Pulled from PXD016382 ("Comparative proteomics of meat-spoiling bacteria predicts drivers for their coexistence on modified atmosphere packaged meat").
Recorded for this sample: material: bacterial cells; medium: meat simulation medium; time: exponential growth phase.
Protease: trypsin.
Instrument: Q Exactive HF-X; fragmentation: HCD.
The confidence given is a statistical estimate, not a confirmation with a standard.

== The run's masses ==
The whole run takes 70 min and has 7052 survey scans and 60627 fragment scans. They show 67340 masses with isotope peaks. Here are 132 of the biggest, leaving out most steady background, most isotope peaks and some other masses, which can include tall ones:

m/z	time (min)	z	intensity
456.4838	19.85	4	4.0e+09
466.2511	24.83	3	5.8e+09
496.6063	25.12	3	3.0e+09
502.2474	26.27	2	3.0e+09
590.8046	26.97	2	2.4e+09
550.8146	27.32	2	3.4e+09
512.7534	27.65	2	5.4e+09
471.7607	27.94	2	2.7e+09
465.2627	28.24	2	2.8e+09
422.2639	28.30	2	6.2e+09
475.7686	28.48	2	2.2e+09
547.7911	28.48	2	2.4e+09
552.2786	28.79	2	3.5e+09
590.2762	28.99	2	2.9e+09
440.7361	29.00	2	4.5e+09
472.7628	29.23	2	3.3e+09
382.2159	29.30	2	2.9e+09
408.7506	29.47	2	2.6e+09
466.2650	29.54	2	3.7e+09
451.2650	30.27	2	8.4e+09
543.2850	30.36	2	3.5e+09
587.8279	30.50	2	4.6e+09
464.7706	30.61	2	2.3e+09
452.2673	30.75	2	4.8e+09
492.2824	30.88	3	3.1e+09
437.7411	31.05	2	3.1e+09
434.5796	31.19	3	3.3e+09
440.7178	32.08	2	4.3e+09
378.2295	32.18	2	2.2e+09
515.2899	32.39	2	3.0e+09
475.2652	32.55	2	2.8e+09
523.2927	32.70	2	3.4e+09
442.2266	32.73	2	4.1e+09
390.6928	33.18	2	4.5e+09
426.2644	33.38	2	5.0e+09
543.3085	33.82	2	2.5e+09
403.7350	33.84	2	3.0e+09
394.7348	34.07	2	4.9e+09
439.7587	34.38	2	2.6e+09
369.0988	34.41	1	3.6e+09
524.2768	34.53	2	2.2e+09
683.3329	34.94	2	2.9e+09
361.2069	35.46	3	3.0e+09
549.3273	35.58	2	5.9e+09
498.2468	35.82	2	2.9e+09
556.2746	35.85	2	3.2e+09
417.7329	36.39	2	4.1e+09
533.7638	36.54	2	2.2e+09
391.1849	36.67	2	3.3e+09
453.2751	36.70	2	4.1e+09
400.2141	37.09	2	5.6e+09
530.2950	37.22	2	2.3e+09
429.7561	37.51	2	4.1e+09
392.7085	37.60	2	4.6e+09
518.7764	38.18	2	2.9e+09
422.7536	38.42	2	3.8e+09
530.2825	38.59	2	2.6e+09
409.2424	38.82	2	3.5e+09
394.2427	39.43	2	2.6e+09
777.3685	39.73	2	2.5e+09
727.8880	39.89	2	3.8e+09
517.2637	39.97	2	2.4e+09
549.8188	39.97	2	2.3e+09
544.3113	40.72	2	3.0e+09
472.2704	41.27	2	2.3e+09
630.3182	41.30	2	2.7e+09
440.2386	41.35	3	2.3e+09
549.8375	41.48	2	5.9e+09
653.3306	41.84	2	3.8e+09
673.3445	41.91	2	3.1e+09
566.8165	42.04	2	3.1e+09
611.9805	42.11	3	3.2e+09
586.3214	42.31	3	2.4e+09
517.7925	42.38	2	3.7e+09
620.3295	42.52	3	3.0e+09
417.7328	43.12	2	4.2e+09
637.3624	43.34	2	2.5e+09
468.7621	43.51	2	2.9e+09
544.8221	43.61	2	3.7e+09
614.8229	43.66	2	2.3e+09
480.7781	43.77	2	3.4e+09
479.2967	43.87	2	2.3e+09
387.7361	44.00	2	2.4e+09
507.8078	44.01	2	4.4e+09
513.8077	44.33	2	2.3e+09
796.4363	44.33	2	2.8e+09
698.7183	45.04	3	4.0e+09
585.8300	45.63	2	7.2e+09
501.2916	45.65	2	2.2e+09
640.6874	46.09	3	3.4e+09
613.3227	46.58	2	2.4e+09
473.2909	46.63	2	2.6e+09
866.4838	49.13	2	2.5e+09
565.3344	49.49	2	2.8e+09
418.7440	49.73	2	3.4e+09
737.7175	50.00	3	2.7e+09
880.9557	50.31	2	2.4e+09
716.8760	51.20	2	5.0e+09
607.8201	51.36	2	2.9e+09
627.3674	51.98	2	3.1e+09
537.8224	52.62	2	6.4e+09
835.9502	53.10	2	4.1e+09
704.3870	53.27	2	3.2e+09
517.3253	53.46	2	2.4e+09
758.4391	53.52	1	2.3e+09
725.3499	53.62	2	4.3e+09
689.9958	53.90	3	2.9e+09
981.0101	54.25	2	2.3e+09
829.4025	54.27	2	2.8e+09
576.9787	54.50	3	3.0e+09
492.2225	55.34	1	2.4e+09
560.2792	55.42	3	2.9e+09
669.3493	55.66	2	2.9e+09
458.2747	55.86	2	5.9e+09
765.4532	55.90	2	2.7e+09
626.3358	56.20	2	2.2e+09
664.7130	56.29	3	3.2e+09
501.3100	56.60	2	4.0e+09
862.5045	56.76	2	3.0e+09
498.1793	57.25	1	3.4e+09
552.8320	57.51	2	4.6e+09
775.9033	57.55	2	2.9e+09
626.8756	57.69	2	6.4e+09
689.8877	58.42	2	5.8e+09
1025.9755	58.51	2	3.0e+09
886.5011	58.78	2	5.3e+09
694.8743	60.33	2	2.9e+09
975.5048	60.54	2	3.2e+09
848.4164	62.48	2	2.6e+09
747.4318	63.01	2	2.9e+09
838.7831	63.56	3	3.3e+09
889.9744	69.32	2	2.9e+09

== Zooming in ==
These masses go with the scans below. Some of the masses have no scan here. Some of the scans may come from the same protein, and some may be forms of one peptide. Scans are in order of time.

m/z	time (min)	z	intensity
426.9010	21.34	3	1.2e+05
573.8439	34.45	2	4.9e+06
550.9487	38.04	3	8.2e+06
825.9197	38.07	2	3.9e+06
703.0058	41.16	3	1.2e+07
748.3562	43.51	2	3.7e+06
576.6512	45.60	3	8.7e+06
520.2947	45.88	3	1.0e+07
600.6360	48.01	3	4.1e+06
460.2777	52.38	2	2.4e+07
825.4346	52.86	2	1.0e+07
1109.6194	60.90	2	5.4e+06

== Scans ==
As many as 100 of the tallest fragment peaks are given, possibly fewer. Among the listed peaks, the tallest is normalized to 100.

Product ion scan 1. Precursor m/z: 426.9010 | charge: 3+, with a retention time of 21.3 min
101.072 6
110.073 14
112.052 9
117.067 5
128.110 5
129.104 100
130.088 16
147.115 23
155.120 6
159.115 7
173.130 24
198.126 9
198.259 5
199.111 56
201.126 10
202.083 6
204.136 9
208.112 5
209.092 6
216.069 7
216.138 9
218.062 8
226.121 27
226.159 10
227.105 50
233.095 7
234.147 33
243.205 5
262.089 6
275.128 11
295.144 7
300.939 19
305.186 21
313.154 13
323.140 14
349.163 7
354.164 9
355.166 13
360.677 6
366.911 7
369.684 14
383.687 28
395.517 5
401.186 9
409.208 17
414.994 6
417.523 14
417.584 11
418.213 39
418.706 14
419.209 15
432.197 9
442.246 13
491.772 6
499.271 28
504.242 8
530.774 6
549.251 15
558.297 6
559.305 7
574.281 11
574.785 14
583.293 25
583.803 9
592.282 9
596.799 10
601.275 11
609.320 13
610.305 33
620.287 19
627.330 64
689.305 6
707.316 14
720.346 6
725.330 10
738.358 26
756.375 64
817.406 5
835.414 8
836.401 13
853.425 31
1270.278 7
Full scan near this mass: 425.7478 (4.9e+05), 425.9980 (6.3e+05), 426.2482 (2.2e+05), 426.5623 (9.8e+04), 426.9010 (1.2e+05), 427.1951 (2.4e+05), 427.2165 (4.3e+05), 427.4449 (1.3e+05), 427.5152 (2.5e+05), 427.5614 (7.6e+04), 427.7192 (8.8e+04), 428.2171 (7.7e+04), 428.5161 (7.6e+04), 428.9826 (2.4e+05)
Match: unknown

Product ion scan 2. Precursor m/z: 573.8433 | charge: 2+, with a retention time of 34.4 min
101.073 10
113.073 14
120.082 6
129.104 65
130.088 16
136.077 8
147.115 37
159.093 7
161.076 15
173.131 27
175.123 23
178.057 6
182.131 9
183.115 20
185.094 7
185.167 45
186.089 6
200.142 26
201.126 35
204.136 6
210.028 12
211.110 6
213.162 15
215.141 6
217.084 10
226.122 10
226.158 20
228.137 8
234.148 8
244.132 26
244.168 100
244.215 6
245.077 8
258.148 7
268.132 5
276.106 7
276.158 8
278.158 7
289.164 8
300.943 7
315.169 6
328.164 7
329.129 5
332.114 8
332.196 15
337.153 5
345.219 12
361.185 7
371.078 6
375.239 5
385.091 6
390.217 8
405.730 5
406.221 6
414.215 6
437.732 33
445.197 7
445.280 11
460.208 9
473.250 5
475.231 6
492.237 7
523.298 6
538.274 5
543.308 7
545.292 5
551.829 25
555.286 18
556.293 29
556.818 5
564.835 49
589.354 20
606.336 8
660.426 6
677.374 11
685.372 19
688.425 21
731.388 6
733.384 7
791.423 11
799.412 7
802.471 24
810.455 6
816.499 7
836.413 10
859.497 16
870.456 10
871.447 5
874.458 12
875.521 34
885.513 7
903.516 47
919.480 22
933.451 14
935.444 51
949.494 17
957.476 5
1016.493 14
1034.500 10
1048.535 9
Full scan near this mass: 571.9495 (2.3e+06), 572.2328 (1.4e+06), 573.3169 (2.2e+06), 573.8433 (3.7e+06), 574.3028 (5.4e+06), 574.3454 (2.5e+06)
Match: RGIYVVNTPK 99%
Source protein: Phosphoglycerate dehydrogenase (KII88_07140, A0AB35G0J6)
What each peak is: y2 (244.168); y1-H2O (129.104); p-H2O++ (564.835); b8 (903.516); y1 (147.115); a8 (875.521); b7 (802.471); b6 (688.425); y2-H2O (226.158); b5 (589.354); y1-NH3 (130.088); y3 (345.219); Imm-Y (136.077); b8-H2O (885.513); internal-VNT (315.169); a6 (660.426)
Looks chimeric with: VLSDLQTDEK (2+), giving b2 (213.162); y2 (276.158); y4 (492.237); y6 (733.384); y8 (935.444); y9 (1048.535)

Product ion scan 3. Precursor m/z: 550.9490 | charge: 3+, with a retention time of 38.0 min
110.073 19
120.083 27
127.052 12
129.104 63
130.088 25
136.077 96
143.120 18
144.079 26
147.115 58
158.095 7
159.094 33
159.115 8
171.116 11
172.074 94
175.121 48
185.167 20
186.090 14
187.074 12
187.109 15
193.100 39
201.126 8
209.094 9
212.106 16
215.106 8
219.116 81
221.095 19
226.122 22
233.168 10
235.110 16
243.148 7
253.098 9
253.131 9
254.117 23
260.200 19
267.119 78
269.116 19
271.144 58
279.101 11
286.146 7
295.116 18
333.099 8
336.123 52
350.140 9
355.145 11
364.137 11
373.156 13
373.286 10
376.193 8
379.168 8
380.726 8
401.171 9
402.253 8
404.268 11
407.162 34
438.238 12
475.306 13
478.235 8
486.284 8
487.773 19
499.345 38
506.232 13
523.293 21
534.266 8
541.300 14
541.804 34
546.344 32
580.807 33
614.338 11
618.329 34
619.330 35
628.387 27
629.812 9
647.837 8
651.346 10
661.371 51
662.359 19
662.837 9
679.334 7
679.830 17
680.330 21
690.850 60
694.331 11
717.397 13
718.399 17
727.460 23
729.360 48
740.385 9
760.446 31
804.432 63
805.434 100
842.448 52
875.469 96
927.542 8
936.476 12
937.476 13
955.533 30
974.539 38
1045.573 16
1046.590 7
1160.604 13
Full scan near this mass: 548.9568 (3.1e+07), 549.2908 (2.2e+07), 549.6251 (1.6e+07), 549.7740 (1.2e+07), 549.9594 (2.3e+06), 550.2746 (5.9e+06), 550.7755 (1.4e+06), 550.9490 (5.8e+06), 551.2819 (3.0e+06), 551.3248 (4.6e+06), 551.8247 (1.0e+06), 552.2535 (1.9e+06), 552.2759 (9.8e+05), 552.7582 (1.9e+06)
Match: NGVGYDAVDVDAATKR 99%
Source protein: Phosphoglycerate dehydrogenase (KII88_07140, A0AB35G0J6)
What each peak is: y8 (875.469); Imm-Y (136.077); b2 (172.074); y13++ (690.850); b3 (271.144); internal-GYD (336.123); y6 (661.371); y1 (175.121); y9 (974.539); internal-GYDA (407.162); y11++ (580.807); y5 (546.344); y7 (760.446); a2 (144.079); b3-NH3 (254.117); y10++ (523.293); y9++ (487.773); y10 (1045.573); y4 (475.306); y11 (1160.604); y8++ (438.238); y3 (404.268); b3-H2O (253.131); internal-DAVD (401.171); y14++ (740.385); internal-YDA (350.140); y7++ (380.726); a3 (243.148); y1-NH3 (158.095)
Looks chimeric with: YMSVSEINR (2+), giving b2 (295.116); y3 (402.253); y5 (618.329); y6 (717.397); y7 (804.432)

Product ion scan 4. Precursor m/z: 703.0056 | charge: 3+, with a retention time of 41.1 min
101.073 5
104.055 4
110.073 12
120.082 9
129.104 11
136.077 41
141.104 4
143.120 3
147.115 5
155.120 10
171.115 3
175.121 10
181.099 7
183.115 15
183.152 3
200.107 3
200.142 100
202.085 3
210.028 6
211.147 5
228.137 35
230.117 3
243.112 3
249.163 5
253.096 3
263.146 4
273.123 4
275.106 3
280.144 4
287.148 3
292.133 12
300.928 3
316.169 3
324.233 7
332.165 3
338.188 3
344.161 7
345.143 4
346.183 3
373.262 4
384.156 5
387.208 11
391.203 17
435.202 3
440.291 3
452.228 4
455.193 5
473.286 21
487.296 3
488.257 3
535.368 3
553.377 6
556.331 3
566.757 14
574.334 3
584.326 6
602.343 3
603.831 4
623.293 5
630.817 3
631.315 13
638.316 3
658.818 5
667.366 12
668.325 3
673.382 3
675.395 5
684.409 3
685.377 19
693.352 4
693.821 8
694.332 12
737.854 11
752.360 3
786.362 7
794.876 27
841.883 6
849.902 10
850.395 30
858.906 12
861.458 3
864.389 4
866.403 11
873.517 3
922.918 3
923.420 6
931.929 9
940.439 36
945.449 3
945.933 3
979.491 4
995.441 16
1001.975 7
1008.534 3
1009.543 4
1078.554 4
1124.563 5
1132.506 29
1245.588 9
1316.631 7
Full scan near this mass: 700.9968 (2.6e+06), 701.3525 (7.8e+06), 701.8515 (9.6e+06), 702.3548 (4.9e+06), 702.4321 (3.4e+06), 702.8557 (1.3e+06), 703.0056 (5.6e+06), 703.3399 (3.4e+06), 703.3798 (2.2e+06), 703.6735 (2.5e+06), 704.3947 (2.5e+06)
Match: NLYQNSAAIHENNWNYR 99%
Source protein: Phosphoglycerate dehydrogenase (KII88_07140, A0AB35G0J6)
What each peak is: a2 (200.142); Imm-Y (136.077); y15++ (940.439); b2 (228.137); y14-NH3++ (850.395); y8 (1132.506); y13++ (794.876); b3 (391.203); y7 (995.441); y8++ (566.757); y14++ (858.906); Imm-H (110.073); internal-YQ (292.133); y11++ (694.332); y12++ (737.854); y6 (866.403); y14-H2O++ (849.902); y1 (175.121); y9 (1245.588); y15-NH3++ (931.929); y13-NH3++ (786.362); y10 (1316.631); internal-NSAA (344.161); y10++ (658.818); Imm-Q (101.073); y3 (452.228); internal-NSA (273.123); y5 (752.360); y4 (638.316); internal-SAA (230.117); y2 (338.188); y3-NH3 (435.202); internal-NS (202.085); internal-QN (243.112)

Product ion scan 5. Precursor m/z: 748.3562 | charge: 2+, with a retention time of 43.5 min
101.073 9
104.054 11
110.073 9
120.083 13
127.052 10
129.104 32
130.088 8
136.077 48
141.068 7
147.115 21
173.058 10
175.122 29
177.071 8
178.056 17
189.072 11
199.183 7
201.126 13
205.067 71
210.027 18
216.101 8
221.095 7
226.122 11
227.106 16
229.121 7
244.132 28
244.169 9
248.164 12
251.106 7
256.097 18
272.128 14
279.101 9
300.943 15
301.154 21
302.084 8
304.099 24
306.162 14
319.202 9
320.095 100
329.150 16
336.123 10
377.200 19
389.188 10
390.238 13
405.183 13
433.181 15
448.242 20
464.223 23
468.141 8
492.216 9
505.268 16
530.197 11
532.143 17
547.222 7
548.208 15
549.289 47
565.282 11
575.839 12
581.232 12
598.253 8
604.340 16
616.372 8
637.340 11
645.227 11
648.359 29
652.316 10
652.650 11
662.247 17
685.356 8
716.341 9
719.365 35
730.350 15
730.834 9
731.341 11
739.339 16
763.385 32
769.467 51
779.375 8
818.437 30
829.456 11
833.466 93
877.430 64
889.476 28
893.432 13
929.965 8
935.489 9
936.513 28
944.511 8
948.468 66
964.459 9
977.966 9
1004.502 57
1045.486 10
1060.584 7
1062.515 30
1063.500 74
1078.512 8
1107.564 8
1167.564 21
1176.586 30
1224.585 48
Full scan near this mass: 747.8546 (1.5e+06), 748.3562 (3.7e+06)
Match: N[Deamidated]GVGYDAVDVDAATK 98%
Source protein: Phosphoglycerate dehydrogenase (KII88_07140, A0AB35G0J6)
What each peak is: y10 (1004.502); y12 (1224.585); Imm-Y (136.077); y7 (719.365); y1-H2O (129.104); y8 (818.437); a3 (244.132); y9 (889.476); a5 (464.223); y11 (1167.564); y1 (147.115); a4 (301.154); b4 (329.150); y5 (505.268); y6 (604.340); b3 (272.128); y4 (390.238); y2 (248.164); internal-GYD (336.123); b2 (173.058); y3 (319.202); b5 (492.216); y1-NH3 (130.088)

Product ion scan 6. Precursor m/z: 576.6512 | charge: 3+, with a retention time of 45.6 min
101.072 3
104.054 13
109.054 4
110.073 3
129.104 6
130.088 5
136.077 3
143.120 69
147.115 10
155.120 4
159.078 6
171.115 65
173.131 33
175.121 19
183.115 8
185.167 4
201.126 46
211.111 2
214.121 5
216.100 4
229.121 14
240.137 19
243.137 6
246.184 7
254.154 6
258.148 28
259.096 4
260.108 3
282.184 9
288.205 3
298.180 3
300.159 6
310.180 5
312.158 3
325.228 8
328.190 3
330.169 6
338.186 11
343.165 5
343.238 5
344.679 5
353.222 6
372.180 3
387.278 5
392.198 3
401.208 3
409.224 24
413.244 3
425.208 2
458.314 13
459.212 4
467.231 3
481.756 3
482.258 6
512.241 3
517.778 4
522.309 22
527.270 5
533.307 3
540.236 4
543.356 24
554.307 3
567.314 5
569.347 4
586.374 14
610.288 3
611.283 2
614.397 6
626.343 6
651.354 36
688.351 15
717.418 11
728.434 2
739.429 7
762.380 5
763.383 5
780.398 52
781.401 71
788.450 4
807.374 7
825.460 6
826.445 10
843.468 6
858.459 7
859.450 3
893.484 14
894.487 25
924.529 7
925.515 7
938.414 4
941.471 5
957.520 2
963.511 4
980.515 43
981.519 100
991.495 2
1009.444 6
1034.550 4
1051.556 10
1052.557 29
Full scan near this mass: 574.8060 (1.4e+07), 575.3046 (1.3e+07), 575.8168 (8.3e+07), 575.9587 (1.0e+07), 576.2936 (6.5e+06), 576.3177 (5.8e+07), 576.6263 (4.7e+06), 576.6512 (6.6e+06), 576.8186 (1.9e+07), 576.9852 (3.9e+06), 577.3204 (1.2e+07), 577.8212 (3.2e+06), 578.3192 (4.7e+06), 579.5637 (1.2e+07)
Match: VNEVLSQVGLPGSYHK with an M+1 precursor 40%
Source protein: ABC transporter ATP-binding protein (KII88_04105, A0AB35FYN5), if the peptide is right
What each peak is: y6 (688.351); y1 (147.115); y8 (858.459); y1-H2O (129.104); b3 (343.165); y6++ (344.679); b2 (214.121); y1-NH3 (130.088); Imm-Q (101.072); Imm-H (110.073); Imm-Y (136.077); b4-NH3 (425.208); y9 (957.520)

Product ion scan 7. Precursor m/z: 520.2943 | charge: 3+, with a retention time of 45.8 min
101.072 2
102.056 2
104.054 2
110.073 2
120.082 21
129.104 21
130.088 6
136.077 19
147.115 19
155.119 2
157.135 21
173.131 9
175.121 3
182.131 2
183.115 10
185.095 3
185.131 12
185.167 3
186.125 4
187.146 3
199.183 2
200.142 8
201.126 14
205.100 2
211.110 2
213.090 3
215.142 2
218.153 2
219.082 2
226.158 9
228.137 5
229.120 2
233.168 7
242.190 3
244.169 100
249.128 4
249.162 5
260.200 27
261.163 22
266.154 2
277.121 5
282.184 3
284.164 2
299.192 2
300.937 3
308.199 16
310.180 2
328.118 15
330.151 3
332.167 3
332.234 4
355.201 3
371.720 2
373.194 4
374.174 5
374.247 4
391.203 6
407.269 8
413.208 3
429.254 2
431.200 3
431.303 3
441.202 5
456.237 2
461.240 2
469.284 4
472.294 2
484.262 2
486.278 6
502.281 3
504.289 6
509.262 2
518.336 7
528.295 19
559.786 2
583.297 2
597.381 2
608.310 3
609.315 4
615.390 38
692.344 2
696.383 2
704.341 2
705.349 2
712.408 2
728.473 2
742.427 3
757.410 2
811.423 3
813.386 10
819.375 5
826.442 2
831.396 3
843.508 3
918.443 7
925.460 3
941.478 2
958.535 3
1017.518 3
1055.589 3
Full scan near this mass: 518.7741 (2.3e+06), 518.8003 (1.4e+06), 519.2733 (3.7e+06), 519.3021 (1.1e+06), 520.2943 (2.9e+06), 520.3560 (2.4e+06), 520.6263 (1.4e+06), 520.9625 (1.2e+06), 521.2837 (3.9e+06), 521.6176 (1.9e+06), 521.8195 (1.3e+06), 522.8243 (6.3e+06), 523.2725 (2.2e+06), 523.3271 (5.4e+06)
Match: QVYLPDDIPSVGKK 99%
Source protein: Phosphoglycerate dehydrogenase (KII88_07140, A0AB35G0J6)
What each peak is: y6 (615.390); y1-H2O (129.104); y10++ (528.295); y1 (147.115); Imm-Y (136.077); y6++ (308.199); internal-PDD (328.118); b7-H2O (813.386); a2 (200.142); y5 (518.336); b3 (391.203); y1-NH3 (130.088); b4-H2O (486.278); b4 (504.289); internal-LPDD (441.202); b2 (228.137); b3-NH3 (374.174); internal-PSVGK (469.284); b3-H2O (373.194); y3 (332.234); b7 (831.396); internal-DIPS (413.208); y9 (958.535); y10 (1055.589); y4 (431.303); y8 (843.508); y6-H2O (597.381); a1 (101.072); internal-PSV-H2O (266.154); y6-H2O++ (299.192); internal-PSV (284.164); y7 (728.473); b2-NH3 (211.110)

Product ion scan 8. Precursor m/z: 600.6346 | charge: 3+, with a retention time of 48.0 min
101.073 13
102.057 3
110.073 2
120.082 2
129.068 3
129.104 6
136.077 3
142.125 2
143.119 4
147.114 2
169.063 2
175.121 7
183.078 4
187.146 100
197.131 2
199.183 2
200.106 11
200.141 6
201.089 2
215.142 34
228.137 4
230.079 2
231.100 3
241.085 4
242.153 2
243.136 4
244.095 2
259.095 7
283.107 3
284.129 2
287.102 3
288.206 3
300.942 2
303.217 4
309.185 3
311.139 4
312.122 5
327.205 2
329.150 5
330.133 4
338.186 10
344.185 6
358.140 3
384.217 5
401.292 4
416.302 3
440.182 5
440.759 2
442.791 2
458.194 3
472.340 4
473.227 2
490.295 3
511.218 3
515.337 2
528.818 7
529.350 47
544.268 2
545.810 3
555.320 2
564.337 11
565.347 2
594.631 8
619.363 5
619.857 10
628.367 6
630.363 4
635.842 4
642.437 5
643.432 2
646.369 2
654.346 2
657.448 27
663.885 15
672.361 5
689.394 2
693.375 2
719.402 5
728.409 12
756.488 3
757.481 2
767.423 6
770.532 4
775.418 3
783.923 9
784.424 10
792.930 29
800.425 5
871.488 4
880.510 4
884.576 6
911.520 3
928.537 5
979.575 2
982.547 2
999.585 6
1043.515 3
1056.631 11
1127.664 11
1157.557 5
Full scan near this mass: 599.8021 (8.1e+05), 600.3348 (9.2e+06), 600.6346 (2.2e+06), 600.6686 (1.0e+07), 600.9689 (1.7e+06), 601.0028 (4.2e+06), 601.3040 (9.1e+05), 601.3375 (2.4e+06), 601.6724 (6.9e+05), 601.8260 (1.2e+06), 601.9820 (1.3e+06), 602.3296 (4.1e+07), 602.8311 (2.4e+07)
Match: QGNDDYQVLHDINLR 90%
Source protein: ABC transporter ATP-binding protein (KII88_04105, A0AB35FYN5)
What each peak is: a1 (101.073); p-H2O+++ (594.631); y1 (175.121); y6 (767.423); y6++ (384.217); y5 (630.363); y7 (880.510); y2 (288.206); b3-NH3 (283.107); Imm-Y (136.077); y8++ (490.295); y9-NH3++ (545.810); Imm-H (110.073); y4 (515.337); y7++ (440.759); y8 (979.575); y11++ (693.375); b2-NH3 (169.063)
Looks chimeric with: KTLEEAQAGDNIGALLR (3+), giving y3 (401.292); y5 (529.350); y6 (642.437); b6 (672.361); b7 (800.425); y9 (928.537); b10 (1043.515); b11 (1157.557)

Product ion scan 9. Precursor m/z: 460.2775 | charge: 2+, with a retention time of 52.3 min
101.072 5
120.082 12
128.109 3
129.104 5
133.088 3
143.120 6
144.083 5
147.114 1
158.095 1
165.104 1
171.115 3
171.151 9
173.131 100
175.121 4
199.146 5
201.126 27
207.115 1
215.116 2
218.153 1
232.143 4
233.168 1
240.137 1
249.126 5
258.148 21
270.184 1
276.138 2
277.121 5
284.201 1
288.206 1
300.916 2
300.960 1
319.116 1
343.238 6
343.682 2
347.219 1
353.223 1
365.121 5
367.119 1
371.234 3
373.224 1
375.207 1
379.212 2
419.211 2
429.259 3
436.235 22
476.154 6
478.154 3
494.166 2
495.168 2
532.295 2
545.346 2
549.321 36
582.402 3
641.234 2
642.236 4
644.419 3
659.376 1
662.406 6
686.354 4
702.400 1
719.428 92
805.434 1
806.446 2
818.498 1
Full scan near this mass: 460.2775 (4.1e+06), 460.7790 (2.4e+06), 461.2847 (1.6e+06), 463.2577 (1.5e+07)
Match: TVGILGFGR 99%
Source protein: Phosphoglycerate dehydrogenase (KII88_07140, A0AB35G0J6)
What each peak is: a2 (173.131); y7 (719.428); y5 (549.321); b2 (201.126); y4 (436.235); b3 (258.148); Imm-F (120.082); y6 (662.406); a4 (343.238); internal-GI-CO (143.120); y1 (175.121); y2 (232.143); internal-GI (171.115); b4 (371.234); y3 (379.212); y5-NH3 (532.295); y4-NH3 (419.211); y2-NH3 (215.116); y7-NH3 (702.400); y8 (818.498); internal-GIL (284.201); y1-NH3 (158.095); b3-H2O (240.137); internal-VGI (270.184); b4-H2O (353.223); internal-LGFG (375.207)

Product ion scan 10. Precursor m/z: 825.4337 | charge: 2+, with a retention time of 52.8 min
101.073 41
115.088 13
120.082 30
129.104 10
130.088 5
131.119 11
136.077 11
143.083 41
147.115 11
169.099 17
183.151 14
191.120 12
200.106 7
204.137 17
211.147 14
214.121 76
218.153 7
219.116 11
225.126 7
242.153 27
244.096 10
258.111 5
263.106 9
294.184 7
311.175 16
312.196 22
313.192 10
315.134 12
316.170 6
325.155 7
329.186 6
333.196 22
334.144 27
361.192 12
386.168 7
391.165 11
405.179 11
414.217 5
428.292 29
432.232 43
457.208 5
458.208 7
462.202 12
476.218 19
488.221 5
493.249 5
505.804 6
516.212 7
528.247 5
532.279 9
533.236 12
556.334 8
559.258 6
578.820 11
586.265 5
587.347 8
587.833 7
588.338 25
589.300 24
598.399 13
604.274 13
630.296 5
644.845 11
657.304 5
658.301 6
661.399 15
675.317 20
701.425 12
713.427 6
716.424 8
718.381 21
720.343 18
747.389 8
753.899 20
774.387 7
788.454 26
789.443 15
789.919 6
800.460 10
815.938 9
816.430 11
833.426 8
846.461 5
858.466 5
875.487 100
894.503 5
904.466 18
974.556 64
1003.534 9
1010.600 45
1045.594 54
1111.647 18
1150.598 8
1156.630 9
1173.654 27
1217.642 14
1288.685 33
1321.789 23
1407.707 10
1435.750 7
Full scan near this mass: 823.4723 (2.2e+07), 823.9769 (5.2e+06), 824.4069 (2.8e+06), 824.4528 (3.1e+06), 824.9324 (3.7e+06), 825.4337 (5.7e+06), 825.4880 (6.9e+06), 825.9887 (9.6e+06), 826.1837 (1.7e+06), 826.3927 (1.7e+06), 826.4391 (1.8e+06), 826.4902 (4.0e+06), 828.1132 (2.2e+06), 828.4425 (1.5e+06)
Match: IQAGEFVAIMGPSGSGK with an M+1 precursor 90%
Source protein: ABC transporter ATP-binding protein (KII88_04105, A0AB35FYN5)
What each peak is: Imm-Q (101.073); Imm-F (120.082); b2 (242.153); y7 (589.300); y8 (720.343); y10 (904.466); y2 (204.137); b8 (816.430); y1 (147.115); y1-H2O (129.104); y15 (1407.707); b3 (313.192); y11 (1003.534); y6 (532.279); y12 (1150.598); y9 (833.426); b2-NH3 (225.126); y1-NH3 (130.088)

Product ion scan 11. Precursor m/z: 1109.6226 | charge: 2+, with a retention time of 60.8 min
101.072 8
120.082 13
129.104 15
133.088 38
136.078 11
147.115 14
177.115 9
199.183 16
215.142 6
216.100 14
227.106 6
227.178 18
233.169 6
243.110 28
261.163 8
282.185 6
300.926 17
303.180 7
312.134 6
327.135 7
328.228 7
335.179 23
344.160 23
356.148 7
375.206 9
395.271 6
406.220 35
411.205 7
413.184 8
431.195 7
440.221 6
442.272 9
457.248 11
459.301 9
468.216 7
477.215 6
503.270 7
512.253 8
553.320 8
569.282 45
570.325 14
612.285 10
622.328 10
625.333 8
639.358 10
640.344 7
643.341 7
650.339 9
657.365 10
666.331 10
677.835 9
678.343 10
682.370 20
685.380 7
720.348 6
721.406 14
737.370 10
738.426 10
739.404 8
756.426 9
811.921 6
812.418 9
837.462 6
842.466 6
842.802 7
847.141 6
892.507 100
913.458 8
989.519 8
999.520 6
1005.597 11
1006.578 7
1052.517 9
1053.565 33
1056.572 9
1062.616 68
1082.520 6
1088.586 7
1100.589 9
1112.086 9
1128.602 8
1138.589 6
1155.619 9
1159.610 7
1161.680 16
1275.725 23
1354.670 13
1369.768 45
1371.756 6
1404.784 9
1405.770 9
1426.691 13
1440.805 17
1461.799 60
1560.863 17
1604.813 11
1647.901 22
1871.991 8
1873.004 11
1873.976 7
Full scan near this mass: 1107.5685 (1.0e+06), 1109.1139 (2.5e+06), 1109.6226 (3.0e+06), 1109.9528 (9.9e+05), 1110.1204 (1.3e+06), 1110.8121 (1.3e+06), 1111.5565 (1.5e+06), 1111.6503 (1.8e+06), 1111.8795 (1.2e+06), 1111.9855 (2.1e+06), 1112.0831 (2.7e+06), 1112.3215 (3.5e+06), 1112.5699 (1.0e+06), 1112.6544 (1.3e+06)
Match: LITNQSVGENVGLPLLYAGMK with an M+1 precursor 99%
Source protein: ABC transporter ATP-binding protein (KII88_04105, A0AB35FYN5)
What each peak is: y8 (892.507); y10 (1062.616); y14 (1461.799); y5 (569.282); y4 (406.220); internal-NQ (243.110); internal-TNQ (344.160); y12 (1275.725); y3 (335.179); y16 (1647.901); y6 (682.370); b2 (227.178); y15 (1560.863); a2 (199.183); y11 (1161.680); y1-H2O (129.104); y1 (147.115); internal-TN (216.100); b5 (570.325); y9 (1005.597); internal-ITNQ (457.248); Imm-Y (136.078); y18-H2O 13C (1873.004); b6-H2O (639.358); b6 (657.365); b7-H2O (738.426); y13 (1404.784); b7 (756.426); b11 (1155.619); b4 (442.272); b7-NH3 (739.404); Imm-Q (101.072); y18-H2O (1871.991); b3 (328.228); b6-NH3 (640.344); internal-TNQS (431.195); internal-IT (215.142); b11-NH3 (1138.589)

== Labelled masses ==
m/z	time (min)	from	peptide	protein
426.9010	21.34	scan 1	no label	-
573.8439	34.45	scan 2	RGIYVVNTPK	Phosphoglycerate dehydrogenase (A0AB35G0J6)
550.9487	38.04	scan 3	NGVGYDAVDVDAATKR	Phosphoglycerate dehydrogenase (A0AB35G0J6)
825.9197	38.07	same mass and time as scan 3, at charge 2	NGVGYDAVDVDAATKR	Phosphoglycerate dehydrogenase (A0AB35G0J6)
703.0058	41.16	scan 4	NLYQNSAAIHENNWNYR	Phosphoglycerate dehydrogenase (A0AB35G0J6)
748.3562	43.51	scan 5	N[Deamidated]GVGYDAVDVDAATK	Phosphoglycerate dehydrogenase (A0AB35G0J6)
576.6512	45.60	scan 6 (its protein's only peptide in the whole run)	VNEVLSQVGLPGSYHK with an M+1 precursor (only a guess)	ABC transporter ATP-binding protein (A0AB35FYN5), if the peptide is right (rests on one peptide)
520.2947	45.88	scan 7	QVYLPDDIPSVGKK	Phosphoglycerate dehydrogenase (A0AB35G0J6)
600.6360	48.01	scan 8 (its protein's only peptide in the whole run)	QGNDDYQVLHDINLR	ABC transporter ATP-binding protein (A0AB35FYN5) (rests on one peptide)
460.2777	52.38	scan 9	TVGILGFGR	Phosphoglycerate dehydrogenase (A0AB35G0J6)
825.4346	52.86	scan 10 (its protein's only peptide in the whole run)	IQAGEFVAIMGPSGSGK with an M+1 precursor	ABC transporter ATP-binding protein (A0AB35FYN5) (rests on one peptide)
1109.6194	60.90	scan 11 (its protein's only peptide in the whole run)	LITNQSVGENVGLPLLYAGMK with an M+1 precursor	ABC transporter ATP-binding protein (A0AB35FYN5) (rests on one peptide)

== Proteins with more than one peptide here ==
- Scans 2, 3, 4, 5, 7 and 9: 6 peptides of Phosphoglycerate dehydrogenase (KII88_07140, A0AB35G0J6). These scans cover residues 4-17, 71-95, 115-131 and 143-151 of its 313 residues.
- Scans 8, 10 and 11: 3 peptides of ABC transporter ATP-binding protein (KII88_04105, A0AB35FYN5). These scans cover residues 13-44 and 94-114 of its 229 residues. Scan 6 may belong here too.